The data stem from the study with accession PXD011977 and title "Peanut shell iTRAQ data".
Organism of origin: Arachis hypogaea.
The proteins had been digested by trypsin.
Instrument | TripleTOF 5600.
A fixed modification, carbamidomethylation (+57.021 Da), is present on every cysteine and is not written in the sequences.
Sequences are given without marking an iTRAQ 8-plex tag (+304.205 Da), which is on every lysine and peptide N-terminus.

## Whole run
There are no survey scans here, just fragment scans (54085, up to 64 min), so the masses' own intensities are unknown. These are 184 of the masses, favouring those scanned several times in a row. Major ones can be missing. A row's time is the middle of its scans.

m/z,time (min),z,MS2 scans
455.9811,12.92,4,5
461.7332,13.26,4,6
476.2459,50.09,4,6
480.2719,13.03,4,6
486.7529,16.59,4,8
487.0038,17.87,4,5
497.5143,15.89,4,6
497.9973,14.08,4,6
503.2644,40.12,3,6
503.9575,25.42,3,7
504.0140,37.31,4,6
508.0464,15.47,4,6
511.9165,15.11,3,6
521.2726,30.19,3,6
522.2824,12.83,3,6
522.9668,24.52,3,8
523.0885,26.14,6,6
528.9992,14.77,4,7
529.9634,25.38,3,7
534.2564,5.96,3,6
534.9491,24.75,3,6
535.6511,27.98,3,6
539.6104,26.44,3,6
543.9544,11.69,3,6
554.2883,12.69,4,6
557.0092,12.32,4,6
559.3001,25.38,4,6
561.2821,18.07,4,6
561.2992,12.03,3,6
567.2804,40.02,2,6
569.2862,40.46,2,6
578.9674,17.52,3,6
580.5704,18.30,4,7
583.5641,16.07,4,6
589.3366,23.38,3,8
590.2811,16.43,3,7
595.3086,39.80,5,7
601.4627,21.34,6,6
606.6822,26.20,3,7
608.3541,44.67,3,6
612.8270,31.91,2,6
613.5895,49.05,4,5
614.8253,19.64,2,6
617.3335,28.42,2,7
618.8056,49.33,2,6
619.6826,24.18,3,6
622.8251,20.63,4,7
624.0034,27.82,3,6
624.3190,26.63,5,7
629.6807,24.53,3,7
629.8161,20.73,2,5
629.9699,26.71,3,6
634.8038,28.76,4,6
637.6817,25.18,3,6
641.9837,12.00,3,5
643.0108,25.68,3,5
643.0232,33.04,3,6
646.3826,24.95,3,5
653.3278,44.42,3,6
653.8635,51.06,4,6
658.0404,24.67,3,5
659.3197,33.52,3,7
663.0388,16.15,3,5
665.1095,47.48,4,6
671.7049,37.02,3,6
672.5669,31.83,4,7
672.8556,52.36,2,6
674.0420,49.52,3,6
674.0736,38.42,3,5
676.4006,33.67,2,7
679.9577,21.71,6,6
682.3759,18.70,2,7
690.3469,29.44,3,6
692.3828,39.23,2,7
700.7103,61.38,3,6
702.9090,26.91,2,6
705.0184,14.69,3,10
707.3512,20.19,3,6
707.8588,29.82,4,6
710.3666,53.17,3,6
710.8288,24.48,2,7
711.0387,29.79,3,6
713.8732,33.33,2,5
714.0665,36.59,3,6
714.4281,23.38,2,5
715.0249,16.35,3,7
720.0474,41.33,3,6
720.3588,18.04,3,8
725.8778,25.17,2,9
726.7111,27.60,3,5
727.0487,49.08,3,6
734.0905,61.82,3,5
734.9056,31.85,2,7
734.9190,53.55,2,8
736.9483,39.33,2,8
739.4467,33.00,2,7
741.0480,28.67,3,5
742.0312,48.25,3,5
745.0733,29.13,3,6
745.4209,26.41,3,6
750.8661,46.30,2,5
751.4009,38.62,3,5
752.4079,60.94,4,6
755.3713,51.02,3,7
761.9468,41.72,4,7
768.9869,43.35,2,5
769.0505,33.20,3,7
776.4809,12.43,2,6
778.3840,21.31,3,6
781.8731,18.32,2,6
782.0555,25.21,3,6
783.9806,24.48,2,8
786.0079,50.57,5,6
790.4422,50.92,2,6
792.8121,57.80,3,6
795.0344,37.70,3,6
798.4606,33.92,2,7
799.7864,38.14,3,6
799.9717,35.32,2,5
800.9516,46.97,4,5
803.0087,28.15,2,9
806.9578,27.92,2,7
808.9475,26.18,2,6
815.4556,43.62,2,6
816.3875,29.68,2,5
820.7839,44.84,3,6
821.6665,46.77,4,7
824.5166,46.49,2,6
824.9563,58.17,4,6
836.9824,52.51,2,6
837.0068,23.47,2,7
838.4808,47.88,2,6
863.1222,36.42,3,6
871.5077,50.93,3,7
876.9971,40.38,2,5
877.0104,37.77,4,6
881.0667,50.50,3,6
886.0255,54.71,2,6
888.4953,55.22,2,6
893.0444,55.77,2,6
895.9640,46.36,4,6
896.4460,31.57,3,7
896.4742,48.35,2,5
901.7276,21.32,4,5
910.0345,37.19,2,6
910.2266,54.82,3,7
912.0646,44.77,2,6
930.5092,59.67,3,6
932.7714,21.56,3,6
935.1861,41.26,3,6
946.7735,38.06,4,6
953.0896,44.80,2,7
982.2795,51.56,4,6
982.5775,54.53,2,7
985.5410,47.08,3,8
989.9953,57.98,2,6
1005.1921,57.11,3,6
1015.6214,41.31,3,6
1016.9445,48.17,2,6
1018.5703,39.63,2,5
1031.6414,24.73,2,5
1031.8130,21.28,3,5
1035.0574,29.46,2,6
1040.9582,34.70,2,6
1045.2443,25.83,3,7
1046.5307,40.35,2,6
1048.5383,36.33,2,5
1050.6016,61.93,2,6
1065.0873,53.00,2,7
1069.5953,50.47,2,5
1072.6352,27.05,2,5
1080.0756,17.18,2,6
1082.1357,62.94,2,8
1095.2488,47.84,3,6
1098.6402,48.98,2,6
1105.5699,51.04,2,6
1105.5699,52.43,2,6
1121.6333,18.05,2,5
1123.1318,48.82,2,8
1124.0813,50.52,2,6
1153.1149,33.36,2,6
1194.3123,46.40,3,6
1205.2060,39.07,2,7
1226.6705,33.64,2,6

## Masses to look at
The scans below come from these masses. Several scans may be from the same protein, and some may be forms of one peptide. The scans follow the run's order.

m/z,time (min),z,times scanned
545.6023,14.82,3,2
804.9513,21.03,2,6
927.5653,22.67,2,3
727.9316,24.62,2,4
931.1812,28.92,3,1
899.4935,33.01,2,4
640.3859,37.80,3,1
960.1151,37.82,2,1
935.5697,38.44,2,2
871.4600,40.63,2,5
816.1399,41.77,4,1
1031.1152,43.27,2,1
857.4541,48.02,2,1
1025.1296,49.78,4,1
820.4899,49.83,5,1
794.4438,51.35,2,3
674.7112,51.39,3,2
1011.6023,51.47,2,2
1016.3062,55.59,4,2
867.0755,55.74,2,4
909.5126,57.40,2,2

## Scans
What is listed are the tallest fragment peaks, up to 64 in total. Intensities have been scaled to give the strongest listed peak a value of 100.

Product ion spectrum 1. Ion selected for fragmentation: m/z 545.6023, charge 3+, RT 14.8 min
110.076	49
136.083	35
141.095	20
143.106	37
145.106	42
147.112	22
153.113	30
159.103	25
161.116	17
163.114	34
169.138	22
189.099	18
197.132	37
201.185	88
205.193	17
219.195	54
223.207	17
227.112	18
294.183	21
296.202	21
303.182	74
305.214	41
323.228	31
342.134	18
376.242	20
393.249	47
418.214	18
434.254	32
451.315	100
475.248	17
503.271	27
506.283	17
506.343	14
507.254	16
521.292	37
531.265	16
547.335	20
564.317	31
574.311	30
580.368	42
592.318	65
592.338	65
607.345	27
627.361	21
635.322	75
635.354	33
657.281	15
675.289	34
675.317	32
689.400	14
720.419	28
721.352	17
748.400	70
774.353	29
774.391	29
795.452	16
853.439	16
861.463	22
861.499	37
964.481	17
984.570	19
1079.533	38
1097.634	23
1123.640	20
ID: none found

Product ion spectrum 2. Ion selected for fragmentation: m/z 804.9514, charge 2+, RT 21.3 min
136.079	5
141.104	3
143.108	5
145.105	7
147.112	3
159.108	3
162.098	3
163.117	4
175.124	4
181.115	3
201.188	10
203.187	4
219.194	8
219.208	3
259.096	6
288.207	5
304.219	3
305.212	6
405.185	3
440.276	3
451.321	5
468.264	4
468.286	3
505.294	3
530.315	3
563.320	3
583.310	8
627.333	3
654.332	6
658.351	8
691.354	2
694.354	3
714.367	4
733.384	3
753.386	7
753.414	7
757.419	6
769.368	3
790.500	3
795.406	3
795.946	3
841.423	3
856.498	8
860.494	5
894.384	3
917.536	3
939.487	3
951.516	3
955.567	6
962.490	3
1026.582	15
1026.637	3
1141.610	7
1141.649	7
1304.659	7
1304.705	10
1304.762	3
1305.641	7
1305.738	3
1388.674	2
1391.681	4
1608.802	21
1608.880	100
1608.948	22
ID: YDAVVVGAGGAGLR (confidence 99%)
Protein: Succinate dehydrogenase [ubiquinone] flavoprotein subunit, mitochondrial (Ahy_Scaffold1g106774, A0A444WS55)
Identified fragments:
288.21 y2
305.21 cleaved tag
440.28 a1
505.29 y12-NH3^2+
530.32 y6
583.31 b2
654.33 b3
658.35 y8
753.41 b4
757.42 y9
795.95 p-H2O^2+
856.50 y10
955.57 y11
1141.65 y13

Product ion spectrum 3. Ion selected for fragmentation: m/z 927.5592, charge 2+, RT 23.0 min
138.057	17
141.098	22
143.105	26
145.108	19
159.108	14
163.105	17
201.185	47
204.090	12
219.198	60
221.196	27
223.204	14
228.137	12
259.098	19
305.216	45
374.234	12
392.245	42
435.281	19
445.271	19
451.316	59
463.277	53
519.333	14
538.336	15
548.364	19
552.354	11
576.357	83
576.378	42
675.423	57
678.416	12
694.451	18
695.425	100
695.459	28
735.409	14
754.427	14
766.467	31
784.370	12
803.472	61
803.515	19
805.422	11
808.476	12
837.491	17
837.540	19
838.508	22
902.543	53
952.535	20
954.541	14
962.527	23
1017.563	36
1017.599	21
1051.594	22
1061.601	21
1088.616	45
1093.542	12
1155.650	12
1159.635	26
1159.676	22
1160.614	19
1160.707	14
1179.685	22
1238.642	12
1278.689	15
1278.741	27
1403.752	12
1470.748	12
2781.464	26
ID: SAIVQVDAAPFK (confidence 99%)
Protein: 40S ribosomal protein S8 (Ahy_A02g009999, A0A445EIR2)
Identified fragments:
392.25 b1
435.28 a2
445.27 b2-H2O
451.32 y1
463.28 b2
548.36 a3
576.36 b3
675.42 b4
678.42 y3-NH3
695.43 y3
766.47 y4
803.47 b5
902.54 b6
952.54 y6
1017.60 b7
1051.59 y7
1088.62 b8
1159.68 b9
1179.69 y8
1278.74 y9
1403.75 b11

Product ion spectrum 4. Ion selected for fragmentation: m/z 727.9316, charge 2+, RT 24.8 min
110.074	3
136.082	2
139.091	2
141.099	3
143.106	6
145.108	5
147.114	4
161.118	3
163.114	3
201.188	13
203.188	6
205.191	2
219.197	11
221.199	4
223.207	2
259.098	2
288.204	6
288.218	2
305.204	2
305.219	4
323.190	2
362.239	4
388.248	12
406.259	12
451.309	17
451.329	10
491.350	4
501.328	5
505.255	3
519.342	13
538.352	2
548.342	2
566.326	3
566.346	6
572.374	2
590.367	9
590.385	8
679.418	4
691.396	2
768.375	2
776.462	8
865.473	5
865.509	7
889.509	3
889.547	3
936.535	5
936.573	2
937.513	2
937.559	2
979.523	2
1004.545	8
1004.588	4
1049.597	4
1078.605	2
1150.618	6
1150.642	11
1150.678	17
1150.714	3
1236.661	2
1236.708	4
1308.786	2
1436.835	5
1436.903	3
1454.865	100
ID: TIAWLDK (confidence 99%)
Protein: Succinate dehydrogenase [ubiquinone] flavoprotein subunit, mitochondrial (Ahy_Scaffold1g106774, A0A444WS55)
Identified fragments:
406.26 b1
451.31 y1
491.35 a2
501.33 b2-H2O
519.34 b2
548.34 y2-H2O
566.35 y2
572.37 b3-H2O
590.39 b3
679.42 y3
776.46 b4
865.51 y4
889.55 b5
936.54 y5
1004.59 b6

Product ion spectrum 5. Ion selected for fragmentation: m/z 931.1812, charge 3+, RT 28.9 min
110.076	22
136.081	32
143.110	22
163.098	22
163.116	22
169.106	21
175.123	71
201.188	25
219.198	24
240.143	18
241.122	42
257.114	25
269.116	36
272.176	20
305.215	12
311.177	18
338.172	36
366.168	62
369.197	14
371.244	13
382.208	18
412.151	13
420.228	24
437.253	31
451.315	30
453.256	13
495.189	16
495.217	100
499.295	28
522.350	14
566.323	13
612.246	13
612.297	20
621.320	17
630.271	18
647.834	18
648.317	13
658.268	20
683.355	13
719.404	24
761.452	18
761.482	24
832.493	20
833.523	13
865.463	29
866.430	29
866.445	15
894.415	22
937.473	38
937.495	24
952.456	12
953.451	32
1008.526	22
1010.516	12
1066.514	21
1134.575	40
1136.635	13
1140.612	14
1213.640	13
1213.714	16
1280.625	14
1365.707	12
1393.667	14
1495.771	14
ID: DVEAFAASGAAAAAAPAAAAAPAAAK (confidence 90%)
Protein: Dihydrolipoamide acetyltransferase component of pyruvate dehydrogenase complex (Ahy_A09g041529, A0A445BD08)
Identified fragments:
451.32 y1
522.35 y2
761.48 y5
866.45 b5
937.50 b6
1008.53 b7
1134.58 b9-H2O
1213.71 y11
1365.71 b12

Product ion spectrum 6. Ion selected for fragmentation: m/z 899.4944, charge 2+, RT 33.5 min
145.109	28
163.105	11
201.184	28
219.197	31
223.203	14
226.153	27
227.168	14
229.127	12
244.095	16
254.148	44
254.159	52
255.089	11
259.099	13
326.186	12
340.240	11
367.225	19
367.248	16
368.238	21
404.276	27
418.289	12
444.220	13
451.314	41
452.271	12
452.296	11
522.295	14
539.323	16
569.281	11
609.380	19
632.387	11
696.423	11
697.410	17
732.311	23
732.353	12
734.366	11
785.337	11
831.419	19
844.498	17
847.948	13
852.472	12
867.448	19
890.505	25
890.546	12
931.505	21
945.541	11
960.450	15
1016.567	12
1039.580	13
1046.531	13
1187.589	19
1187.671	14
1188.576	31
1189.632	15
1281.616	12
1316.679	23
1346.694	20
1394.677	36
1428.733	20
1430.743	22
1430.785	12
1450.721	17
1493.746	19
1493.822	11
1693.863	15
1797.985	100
ID: VVETFSEYPPLGR (confidence 25%) or something else (confidence 75%)
Protein: Elongation factor 1-alpha (Ahy_A09g041498, A0A445BD10), if the peptide is right
Identified fragments:
404.28 b1
522.30 y5-NH3
539.32 y5
632.39 b3
1394.68 y12

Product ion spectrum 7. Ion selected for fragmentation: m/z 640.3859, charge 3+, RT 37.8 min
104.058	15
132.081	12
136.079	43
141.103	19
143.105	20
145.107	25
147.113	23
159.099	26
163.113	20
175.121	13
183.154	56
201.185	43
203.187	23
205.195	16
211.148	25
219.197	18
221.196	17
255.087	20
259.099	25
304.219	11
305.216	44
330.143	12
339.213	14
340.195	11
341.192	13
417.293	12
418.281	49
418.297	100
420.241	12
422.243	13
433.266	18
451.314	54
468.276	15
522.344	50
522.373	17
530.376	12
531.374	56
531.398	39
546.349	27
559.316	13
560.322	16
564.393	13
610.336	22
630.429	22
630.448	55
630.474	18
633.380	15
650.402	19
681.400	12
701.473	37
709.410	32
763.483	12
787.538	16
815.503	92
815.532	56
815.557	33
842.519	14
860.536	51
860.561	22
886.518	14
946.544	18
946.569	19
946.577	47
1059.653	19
ID: IIVANMLPLQAK (confidence 99%)
Protein: alpha,alpha-trehalose-phosphate synthase (UDP-forming) (Ahy_A05g025334, A0A445D852)
Identified fragments:
418.30 b1
451.31 y1
531.37 b2
630.45 b3
633.38 y3-NH3
650.40 y3
701.47 b4
763.48 y4
787.54 a5
815.53 b5
860.56 y5
946.57 b6
1059.65 b7

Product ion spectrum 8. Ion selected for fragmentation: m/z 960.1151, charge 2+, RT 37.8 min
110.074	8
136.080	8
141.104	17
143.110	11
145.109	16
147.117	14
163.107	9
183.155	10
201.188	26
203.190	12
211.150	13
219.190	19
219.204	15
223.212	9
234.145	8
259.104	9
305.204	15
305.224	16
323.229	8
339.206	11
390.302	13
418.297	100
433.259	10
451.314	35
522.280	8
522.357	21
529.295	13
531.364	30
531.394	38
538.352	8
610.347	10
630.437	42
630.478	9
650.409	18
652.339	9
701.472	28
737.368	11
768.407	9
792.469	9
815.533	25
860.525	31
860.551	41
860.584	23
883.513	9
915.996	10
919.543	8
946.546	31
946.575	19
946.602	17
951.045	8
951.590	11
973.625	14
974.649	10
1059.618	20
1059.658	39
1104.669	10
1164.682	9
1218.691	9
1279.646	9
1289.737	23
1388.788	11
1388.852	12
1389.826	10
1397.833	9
Same neutral mass as scan 7, in a different charge state and at about the same time. The peaks in common include scan 7's b3, b4, b5, b6, b7, y1, y3 and y5.
ID: IIVANMLPLQAK (confidence 99%)
Protein: alpha,alpha-trehalose-phosphate synthase (UDP-forming) (Ahy_A05g025334, A0A445D852)
Identified fragments:
390.30 a1
418.30 b1
451.31 y1
522.36 y2
630.44 b3
650.41 y3
701.47 b4
815.53 b5
860.55 y5
946.58 b6
951.59 p-NH3^2+
973.63 y6
1059.66 b7
1104.67 y7
1218.69 y8
1289.74 y9
1397.83 b10

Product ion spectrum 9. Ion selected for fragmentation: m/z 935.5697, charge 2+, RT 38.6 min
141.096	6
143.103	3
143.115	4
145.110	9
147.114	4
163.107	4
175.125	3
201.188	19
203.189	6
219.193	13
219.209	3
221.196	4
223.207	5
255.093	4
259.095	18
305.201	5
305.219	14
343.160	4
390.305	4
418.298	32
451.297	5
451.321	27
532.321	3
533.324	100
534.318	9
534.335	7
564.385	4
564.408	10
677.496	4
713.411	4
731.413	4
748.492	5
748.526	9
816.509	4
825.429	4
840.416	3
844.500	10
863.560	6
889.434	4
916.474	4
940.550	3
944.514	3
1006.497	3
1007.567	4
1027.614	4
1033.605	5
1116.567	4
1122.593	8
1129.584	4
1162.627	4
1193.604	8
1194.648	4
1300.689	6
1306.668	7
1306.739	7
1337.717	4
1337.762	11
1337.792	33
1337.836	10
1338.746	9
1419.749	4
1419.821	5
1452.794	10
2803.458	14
ID: LDPTIYDALIK (confidence 99%)
Protein: RuvB-like helicase (Ahy_B09g094897, A0A444XCD3)
Identified fragments:
390.31 a1
418.30 b1
451.32 y1
533.32 b2
564.41 y2
677.50 y3
713.41 b4-H2O
731.41 b4
748.53 y4
844.50 b5
863.56 y5
1007.57 b6
1122.59 b7
1306.74 b9
1337.79 y9
1419.82 b10

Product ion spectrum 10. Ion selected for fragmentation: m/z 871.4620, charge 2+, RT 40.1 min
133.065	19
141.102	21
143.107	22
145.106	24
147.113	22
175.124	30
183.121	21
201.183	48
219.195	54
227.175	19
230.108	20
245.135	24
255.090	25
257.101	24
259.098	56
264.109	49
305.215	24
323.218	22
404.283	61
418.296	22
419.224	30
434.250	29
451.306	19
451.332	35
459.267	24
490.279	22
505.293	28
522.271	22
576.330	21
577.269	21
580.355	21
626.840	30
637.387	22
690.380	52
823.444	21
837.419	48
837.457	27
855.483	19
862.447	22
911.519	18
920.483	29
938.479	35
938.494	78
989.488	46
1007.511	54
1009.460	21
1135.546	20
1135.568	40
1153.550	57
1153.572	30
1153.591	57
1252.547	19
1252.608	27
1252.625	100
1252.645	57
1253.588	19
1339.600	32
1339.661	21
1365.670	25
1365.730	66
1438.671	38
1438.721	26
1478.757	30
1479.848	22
ID: EAANFTSQVIIMN (confidence 99%)
Protein: Elongation factor 1-alpha (Ahy_A09g041498, A0A445BD10)
Identified fragments:
305.22 cleaved tag
434.25 b1
490.28 y4
505.29 b2
576.33 b3
690.38 b4
837.46 b5
862.45 p-H2O^2+
920.48 b6-H2O
938.49 b6
1007.51 b7-H2O
1135.57 b8-H2O
1153.57 b8
1252.65 b9
1365.73 b10

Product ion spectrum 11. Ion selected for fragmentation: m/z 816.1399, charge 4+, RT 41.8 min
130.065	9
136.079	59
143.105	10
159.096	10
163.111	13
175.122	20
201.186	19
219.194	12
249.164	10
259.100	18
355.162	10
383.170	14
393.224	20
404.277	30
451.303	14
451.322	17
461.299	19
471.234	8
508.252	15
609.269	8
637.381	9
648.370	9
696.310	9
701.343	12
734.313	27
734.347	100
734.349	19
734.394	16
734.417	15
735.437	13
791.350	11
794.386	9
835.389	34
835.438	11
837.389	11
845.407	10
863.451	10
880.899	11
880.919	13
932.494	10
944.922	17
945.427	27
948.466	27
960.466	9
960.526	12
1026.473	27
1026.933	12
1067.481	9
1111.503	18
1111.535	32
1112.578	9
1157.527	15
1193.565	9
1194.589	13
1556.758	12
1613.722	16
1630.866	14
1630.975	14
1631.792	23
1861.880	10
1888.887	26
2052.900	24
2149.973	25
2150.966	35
ID: VGWSEESNPEHGFQYVYLTPEDFAR (confidence 99%)
Protein: Uncharacterized protein (Ahy_A07g033568, A0A445C9V3)
Identified fragments:
136.08 immonium Y
393.22 y3
404.28 b1
461.30 b2
508.25 y4
696.31 internal PEHGFQ
734.35 y6
734.42 b4
835.39 y7
863.45 b5
880.92 b13^2+
944.92 b14^2+
945.43 b14^2+ M+1
948.47 y8
1026.47 b15^2+
1067.48 b16-NH3^2+
1111.54 y9
1157.53 b17^2+
1193.57 b8
1556.76 b11
1613.72 b12
1631.79 y13-NH3
1888.89 b14
2150.97 b16

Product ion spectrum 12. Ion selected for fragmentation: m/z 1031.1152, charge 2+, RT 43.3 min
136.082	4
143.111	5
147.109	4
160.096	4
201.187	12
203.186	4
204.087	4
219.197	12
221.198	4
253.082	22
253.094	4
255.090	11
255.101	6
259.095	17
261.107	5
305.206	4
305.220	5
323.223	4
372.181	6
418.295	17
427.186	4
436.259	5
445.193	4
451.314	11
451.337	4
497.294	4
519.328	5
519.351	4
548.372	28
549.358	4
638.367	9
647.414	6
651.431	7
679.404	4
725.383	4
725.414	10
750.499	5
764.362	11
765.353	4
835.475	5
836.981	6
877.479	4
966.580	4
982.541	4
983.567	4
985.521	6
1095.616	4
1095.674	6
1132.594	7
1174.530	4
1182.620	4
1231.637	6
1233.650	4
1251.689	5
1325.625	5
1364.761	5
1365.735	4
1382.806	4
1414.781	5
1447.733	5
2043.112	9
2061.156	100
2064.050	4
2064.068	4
ID: LTQSTFLSSLMPK (confidence 99%)
Protein: Tripeptidyl-peptidase 2 (Ahy_A09g042494, A0A445BG52)
Identified fragments:
418.30 b1
451.31 y1
519.35 b2
548.37 y2
679.40 y3
835.48 b5
982.54 b6
1095.62 b7
1251.69 b9-H2O
1364.76 b10-H2O
1365.74 b10-NH3
1414.78 y10

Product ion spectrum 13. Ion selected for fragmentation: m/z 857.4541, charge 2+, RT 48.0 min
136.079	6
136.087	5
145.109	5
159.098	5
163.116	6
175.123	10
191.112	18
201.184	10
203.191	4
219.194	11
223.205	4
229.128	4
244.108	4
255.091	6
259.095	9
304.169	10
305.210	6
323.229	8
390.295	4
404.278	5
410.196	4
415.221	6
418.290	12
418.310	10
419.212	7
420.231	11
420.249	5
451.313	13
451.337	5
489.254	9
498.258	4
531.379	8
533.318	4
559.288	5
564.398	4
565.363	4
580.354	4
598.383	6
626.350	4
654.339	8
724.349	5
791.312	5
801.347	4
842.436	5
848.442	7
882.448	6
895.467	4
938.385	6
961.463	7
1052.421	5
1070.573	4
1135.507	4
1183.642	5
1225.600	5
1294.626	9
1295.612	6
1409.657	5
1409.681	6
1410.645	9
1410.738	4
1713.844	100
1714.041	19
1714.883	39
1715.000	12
ID: DSFVETLEGWAR (confidence 90%)
Protein: Uncharacterized protein (Ahy_A07g033568, A0A445C9V3)
Identified fragments:
229.13 y2-NH3
305.21 cleaved tag
420.23 b1
489.25 y4
626.35 a3
654.34 b3
848.44 p-H2O^2+
882.45 b5
961.46 y8
1225.60 b8
1294.63 y11

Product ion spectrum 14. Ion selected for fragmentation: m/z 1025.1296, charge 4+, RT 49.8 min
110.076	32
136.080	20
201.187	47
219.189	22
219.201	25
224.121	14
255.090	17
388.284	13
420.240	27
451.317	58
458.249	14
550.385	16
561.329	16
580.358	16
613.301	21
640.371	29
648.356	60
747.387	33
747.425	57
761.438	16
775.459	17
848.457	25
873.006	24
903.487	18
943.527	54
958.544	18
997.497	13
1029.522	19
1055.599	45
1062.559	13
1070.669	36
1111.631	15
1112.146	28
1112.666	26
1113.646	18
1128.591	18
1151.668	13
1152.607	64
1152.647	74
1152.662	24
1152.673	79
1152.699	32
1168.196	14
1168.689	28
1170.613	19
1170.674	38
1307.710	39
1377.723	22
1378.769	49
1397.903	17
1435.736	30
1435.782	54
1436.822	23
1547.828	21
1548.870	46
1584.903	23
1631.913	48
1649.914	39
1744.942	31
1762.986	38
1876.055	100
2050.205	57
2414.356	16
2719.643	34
ID: DLDVPVIGGHAGITILPLLSQVKPPSTFTAK (confidence 99%)
Protein: Malate dehydrogenase (Ahy_B05g079758, A0A444ZAV9)
Identified fragments:
420.24 b1
451.32 y1
648.36 b3
747.43 b4
873.01 b15-H2O^2+
943.53 b6
958.54 y6
1055.60 y7
1113.65 b8
1152.66 y8
1168.20 y16^2+
1168.69 y16^2+ M+1
1170.67 b9
1307.71 b10
1378.77 b11
1435.78 b12
1548.87 b13
1631.91 b14-H2O
1649.91 b14
1762.99 b15
1876.06 b16
2414.36 b21
2719.64 y20

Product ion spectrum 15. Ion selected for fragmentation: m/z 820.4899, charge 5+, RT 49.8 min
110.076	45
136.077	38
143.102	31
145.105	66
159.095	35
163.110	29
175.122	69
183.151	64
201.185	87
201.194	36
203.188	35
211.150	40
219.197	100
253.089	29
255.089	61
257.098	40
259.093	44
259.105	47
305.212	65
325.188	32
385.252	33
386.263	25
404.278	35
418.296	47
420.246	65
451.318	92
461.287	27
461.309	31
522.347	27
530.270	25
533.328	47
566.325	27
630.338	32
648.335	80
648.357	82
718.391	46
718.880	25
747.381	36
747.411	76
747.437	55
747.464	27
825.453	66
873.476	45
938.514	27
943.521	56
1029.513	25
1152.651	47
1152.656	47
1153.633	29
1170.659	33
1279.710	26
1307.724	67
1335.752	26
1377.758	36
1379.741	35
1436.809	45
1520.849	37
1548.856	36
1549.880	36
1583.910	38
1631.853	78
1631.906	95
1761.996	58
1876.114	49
ID: DLDVPVIGGHAGITILPLLSQVKPPSTFTAK isolated at M+1 (confidence 85%) or DLDVPVIGGHAGITILPLLSQ(+0.98)VKPPSTFTAK (confidence 5%)
Either deamidation, or the instrument picked a heavier isotope.
Protein: Malate dehydrogenase (Ahy_B05g079758, A0A444ZAV9)
Identified fragments for the first candidate:
305.21 cleaved tag
420.25 b1
451.32 y1
522.35 y2
533.33 b2
630.34 b3-H2O
648.36 b3
718.39 b12^2+
747.41 b4
747.46 internal SQVK
825.45 b14^2+
1152.66 y8
1170.66 b9
1307.72 b10
1548.86 b13
1631.91 b14-H2O
1876.11 b16

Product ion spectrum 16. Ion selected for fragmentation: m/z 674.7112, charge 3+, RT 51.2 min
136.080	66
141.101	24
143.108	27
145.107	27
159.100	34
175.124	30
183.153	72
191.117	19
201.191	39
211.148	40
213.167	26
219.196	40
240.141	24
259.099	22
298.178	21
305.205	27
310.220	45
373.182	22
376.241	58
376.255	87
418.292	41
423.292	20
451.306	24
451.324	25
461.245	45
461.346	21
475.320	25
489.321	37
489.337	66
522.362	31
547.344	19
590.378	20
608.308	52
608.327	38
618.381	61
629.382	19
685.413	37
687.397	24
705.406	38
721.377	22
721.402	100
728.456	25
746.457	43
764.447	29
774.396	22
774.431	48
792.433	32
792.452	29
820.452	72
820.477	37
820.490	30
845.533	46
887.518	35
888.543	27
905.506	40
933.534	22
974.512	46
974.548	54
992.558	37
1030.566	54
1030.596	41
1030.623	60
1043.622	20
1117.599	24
ID: ALESSLSPIVIFATNR (confidence 99%)
Protein: RuvB-like helicase (Ahy_B09g094897, A0A444XCD3)
Identified fragments:
298.18 internal LSP
373.18 y3-NH3
376.26 b1
461.25 y4
461.35 a2
489.34 b2
590.38 a3
608.31 y5
618.38 b3
687.40 b4-H2O
705.41 b4
721.40 y6
764.45 a5
774.43 b5-H2O
792.43 b5
820.48 y7
887.52 b6-H2O
933.53 y8
974.55 b7-H2O
992.56 b7
1030.60 y9

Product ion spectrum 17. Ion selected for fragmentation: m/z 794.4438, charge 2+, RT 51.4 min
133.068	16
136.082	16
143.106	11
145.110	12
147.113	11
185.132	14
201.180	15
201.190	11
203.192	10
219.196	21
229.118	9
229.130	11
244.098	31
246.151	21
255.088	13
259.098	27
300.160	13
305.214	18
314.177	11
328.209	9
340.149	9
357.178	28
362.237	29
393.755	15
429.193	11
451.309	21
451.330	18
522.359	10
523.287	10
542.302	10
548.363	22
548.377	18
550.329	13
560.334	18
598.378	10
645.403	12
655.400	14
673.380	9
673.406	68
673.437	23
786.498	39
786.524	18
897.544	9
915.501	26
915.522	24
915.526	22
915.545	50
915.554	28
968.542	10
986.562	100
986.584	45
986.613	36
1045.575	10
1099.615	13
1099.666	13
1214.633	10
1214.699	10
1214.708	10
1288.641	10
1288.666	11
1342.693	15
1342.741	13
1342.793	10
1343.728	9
ID: GPTLLEALDQIN (confidence 99%)
Protein: Elongation factor 1-alpha (Ahy_A09g041498, A0A445BD10)
Identified fragments:
229.12 y2-NH3
305.21 cleaved tag
357.18 y3-NH3
362.24 b1
560.33 b3
655.40 b4-H2O
673.41 b4
786.50 b5
897.54 b6-H2O
915.55 b6
986.58 b7
1099.67 b8
1214.70 b9
1342.74 b10

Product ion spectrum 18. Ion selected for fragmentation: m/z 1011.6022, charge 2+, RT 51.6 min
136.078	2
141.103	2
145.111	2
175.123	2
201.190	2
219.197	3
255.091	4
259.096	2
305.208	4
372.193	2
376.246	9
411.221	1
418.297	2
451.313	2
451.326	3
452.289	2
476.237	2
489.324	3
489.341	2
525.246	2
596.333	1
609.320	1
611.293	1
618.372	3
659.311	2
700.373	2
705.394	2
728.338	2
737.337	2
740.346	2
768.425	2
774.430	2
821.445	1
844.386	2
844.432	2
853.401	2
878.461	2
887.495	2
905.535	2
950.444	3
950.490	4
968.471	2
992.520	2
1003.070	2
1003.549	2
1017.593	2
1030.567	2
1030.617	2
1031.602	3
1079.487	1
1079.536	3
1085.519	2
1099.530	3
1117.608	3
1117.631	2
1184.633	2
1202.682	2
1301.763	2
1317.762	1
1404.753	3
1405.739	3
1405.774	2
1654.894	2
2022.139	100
The same neutral mass as scan 16, in a different charge state and at about the same time. Recurring here: that scan's b1, b2, b3, b4 and y9.
ID: ALESSLSPIVIFATNR (confidence 90%)
Protein: RuvB-like helicase (Ahy_B09g094897, A0A444XCD3)
Identified fragments:
372.19 y3-H2O
376.25 b1
489.34 b2
618.37 b3
705.39 b4
774.43 b5-H2O
905.54 b6
1003.07 p-NH3^2+
1030.62 y9
1117.63 y10
1202.68 b9
1301.76 b10
1317.76 y12
2022.14 p

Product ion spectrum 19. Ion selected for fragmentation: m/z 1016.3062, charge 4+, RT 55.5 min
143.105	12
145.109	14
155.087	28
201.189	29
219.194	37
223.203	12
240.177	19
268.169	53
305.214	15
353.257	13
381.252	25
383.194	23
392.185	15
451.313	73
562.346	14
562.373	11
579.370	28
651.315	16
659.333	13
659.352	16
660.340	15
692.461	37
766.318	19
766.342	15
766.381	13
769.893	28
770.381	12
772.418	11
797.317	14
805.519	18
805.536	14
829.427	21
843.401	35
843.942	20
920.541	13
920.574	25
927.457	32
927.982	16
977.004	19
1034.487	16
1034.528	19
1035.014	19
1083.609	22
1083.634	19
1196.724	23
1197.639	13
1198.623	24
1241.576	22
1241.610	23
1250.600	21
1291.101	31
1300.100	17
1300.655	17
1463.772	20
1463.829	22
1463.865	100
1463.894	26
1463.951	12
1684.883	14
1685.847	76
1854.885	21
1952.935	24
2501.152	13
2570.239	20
ID: GSSDDKPNEFPAVDTEDSVPGILYDLLQK (confidence 99%)
Protein: Microtubule-associated protein (Ahy_A03g010796, A0A445DNH7)
Identified fragments:
451.31 y1
562.35 y2-NH3
579.37 y2
651.32 b4
659.33 internal PGILYD
692.46 y3
766.34 b5
769.89 b9^2+
805.54 y4
920.57 y5
927.46 b12^2+
977.00 b13^2+
1034.53 b14^2+
1083.63 y6
1196.72 y7
1198.62 b6
1241.61 b18-H2O^2+
1250.60 b18^2+
1291.10 b19-H2O^2+
1300.10 b19^2+
1463.87 y10
1685.85 b10

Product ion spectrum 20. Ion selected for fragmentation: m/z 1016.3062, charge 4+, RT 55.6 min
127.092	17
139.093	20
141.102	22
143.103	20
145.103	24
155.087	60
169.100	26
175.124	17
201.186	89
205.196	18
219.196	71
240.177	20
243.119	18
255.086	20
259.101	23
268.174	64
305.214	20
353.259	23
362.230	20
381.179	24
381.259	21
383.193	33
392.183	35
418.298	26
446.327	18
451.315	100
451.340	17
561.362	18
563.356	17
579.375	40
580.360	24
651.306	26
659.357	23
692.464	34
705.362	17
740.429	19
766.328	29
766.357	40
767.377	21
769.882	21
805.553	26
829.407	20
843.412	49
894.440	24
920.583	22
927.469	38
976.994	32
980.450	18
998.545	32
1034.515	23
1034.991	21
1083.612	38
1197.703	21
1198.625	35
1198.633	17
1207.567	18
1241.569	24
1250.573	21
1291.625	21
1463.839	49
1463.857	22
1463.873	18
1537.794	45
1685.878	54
Same precursor as scan 19 and at about the same time. Recurring here: that scan's b13^2+, b14^2+, y1, y2, y3, y4, y5 and y10.
ID: GSSDDKPNEFPAVDTEDSVPGILYDLLQK (confidence 90%)
Protein: Microtubule-associated protein (Ahy_A03g010796, A0A445DNH7)
Identified fragments:
305.21 cleaved tag
362.23 b1
383.19 internal PAVD
392.18 internal LYD
451.32 y1
561.36 y2-H2O
579.38 y2
692.46 y3
766.36 b5
805.55 y4
920.58 y5
927.47 b12^2+
976.99 b13^2+
1034.52 b14^2+
1198.63 b6
1291.63 b19-NH3^2+
1463.87 y10
1685.88 b10

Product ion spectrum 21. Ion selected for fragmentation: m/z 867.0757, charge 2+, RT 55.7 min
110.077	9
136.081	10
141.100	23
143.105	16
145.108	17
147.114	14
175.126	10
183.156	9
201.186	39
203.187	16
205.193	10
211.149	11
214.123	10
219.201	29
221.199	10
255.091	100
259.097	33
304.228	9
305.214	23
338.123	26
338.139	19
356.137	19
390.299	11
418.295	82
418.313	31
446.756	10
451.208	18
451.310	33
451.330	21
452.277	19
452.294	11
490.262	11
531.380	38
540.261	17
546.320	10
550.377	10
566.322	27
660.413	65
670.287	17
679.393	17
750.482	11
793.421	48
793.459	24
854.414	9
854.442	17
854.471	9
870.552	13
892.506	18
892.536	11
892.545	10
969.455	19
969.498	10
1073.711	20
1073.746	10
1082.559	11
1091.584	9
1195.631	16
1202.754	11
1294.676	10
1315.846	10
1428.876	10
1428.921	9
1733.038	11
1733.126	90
ID: LIEPLLSLVK (confidence 99%)
Protein: Uncharacterized protein (Ahy_A07g033568, A0A445C9V3)
Identified fragments:
390.30 a1
418.30 b1
451.31 y1
531.38 b2
550.38 y2
660.41 b3
750.48 y4
870.55 b5
1073.71 y7
1202.75 y8
1315.85 y9
1733.13 p

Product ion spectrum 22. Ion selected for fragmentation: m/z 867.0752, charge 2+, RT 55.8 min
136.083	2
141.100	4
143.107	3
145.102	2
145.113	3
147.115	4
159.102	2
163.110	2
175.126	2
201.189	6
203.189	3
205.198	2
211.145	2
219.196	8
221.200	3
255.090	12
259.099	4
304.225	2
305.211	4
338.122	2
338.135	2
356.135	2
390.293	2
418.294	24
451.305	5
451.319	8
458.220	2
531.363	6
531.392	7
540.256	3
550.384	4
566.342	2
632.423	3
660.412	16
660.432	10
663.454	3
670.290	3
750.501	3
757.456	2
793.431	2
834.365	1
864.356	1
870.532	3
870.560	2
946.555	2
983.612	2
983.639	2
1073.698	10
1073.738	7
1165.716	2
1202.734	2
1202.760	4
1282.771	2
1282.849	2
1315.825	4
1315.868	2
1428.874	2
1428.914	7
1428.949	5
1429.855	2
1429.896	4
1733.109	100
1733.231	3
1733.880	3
Same precursor as scan 21 and at about the same time. Recurring here: scan 21's b1, b5, y1, y2, y8 and y9.
ID: LIEPLLSLVK (confidence 99%)
Protein: Uncharacterized protein (Ahy_A07g033568, A0A445C9V3)
Identified fragments:
305.21 cleaved tag
418.29 b1
451.32 y1
550.38 y2
632.42 a3
660.43 b3
750.50 y4
870.56 b5
983.64 b6
1073.74 y7
1202.76 y8
1282.85 b9
1315.87 y9

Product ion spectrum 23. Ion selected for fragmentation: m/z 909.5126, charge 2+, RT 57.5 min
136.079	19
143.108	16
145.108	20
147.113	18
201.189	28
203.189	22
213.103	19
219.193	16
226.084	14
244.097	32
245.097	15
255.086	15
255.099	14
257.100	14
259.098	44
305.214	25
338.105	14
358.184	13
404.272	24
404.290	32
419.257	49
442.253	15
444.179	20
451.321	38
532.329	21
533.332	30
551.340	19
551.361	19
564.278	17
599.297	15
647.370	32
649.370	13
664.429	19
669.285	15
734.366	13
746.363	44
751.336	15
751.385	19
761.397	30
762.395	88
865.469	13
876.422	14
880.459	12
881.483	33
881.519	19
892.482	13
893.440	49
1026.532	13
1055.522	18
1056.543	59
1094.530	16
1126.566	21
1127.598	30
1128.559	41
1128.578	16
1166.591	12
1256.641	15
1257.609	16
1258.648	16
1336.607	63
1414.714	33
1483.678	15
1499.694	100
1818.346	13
ID: VFIMDYFFK (confidence 55%) or something else (confidence 45%)
Protein: beta-galactosidase (Ahy_B08g090863, A0A444Y0S2), if the peptide is right
Identified fragments:
136.08 immonium Y
305.21 cleaved tag
451.32 y1
533.33 b2-H2O
551.34 b2
664.43 b3
892.48 b5-H2O
1414.71 y8

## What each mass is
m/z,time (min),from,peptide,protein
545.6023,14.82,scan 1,not assigned,-
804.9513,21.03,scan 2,YDAVVVGAGGAGLR,"Succinate dehydrogenase [ubiquinone] flavoprotein subunit, mitochondrial (A0A444WS55)"
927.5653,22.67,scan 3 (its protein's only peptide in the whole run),SAIVQVDAAPFK,40S ribosomal protein S8 (A0A445EIR2) (rests on one peptide)
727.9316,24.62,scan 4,TIAWLDK,"Succinate dehydrogenase [ubiquinone] flavoprotein subunit, mitochondrial (A0A444WS55)"
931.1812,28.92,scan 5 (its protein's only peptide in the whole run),DVEAFAASGAAAAAAPAAAAAPAAAK,Dihydrolipoamide acetyltransferase component of pyruvate dehydrogenase complex (A0A445BD08) (rests on one peptide)
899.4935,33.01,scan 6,VVETFSEYPPLGR (only a guess),"Elongation factor 1-alpha (A0A445BD10), if the peptide is right"
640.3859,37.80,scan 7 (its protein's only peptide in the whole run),IIVANMLPLQAK,"alpha,alpha-trehalose-phosphate synthase (UDP-forming) (A0A445D852) (rests on one peptide)"
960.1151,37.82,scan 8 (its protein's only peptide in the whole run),IIVANMLPLQAK,"alpha,alpha-trehalose-phosphate synthase (UDP-forming) (A0A445D852) (rests on one peptide)"
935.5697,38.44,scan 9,LDPTIYDALIK,RuvB-like helicase (A0A444XCD3)
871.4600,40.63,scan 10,EAANFTSQVIIMN,Elongation factor 1-alpha (A0A445BD10)
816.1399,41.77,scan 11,VGWSEESNPEHGFQYVYLTPEDFAR,Uncharacterized protein (A0A445C9V3)
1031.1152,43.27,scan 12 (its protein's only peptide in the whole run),LTQSTFLSSLMPK,Tripeptidyl-peptidase 2 (A0A445BG52) (rests on one peptide)
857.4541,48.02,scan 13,DSFVETLEGWAR,Uncharacterized protein (A0A445C9V3)
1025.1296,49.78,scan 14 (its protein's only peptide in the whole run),DLDVPVIGGHAGITILPLLSQVKPPSTFTAK,Malate dehydrogenase (A0A444ZAV9) (rests on one peptide)
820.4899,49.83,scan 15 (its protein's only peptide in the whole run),DLDVPVIGGHAGITILPLLSQVKPPSTFTAK isolated at M+1,Malate dehydrogenase (A0A444ZAV9) (rests on one peptide)
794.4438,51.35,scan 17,GPTLLEALDQIN,Elongation factor 1-alpha (A0A445BD10)
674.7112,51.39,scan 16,ALESSLSPIVIFATNR,RuvB-like helicase (A0A444XCD3)
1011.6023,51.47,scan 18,ALESSLSPIVIFATNR,RuvB-like helicase (A0A444XCD3)
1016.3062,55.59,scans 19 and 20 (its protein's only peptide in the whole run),GSSDDKPNEFPAVDTEDSVPGILYDLLQK,Microtubule-associated protein (A0A445DNH7) (rests on one peptide)
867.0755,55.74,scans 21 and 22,LIEPLLSLVK,Uncharacterized protein (A0A445C9V3)
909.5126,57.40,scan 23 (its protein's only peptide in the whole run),VFIMDYFFK (uncertain),"beta-galactosidase (A0A444Y0S2), if the peptide is right (rests on one peptide)"

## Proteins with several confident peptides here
- Scans 2 and 4: 2 peptides of Succinate dehydrogenase [ubiquinone] flavoprotein subunit, mitochondrial (Ahy_Scaffold1g106774, A0A444WS55). These scans cover residues 47-60 and 482-488 of its 634 residues.
- Scans 9, 16 and 18: 2 peptides of RuvB-like helicase (Ahy_B09g094897, A0A444XCD3). These scans cover residues 215-225 and 361-376 of its 498 residues.
- Scans 10 and 17: 2 peptides of Elongation factor 1-alpha (Ahy_A09g041498, A0A445BD10). These scans cover residues 222-233 and 333-345 of its 456 residues. Scan 6 may belong here too.
- Scans 11, 13, 21 and 22: 3 peptides of Uncharacterized protein (Ahy_A07g033568, A0A445C9V3). These scans cover residues 886-895, 1662-1686 and 1880-1891 of its 2263 residues.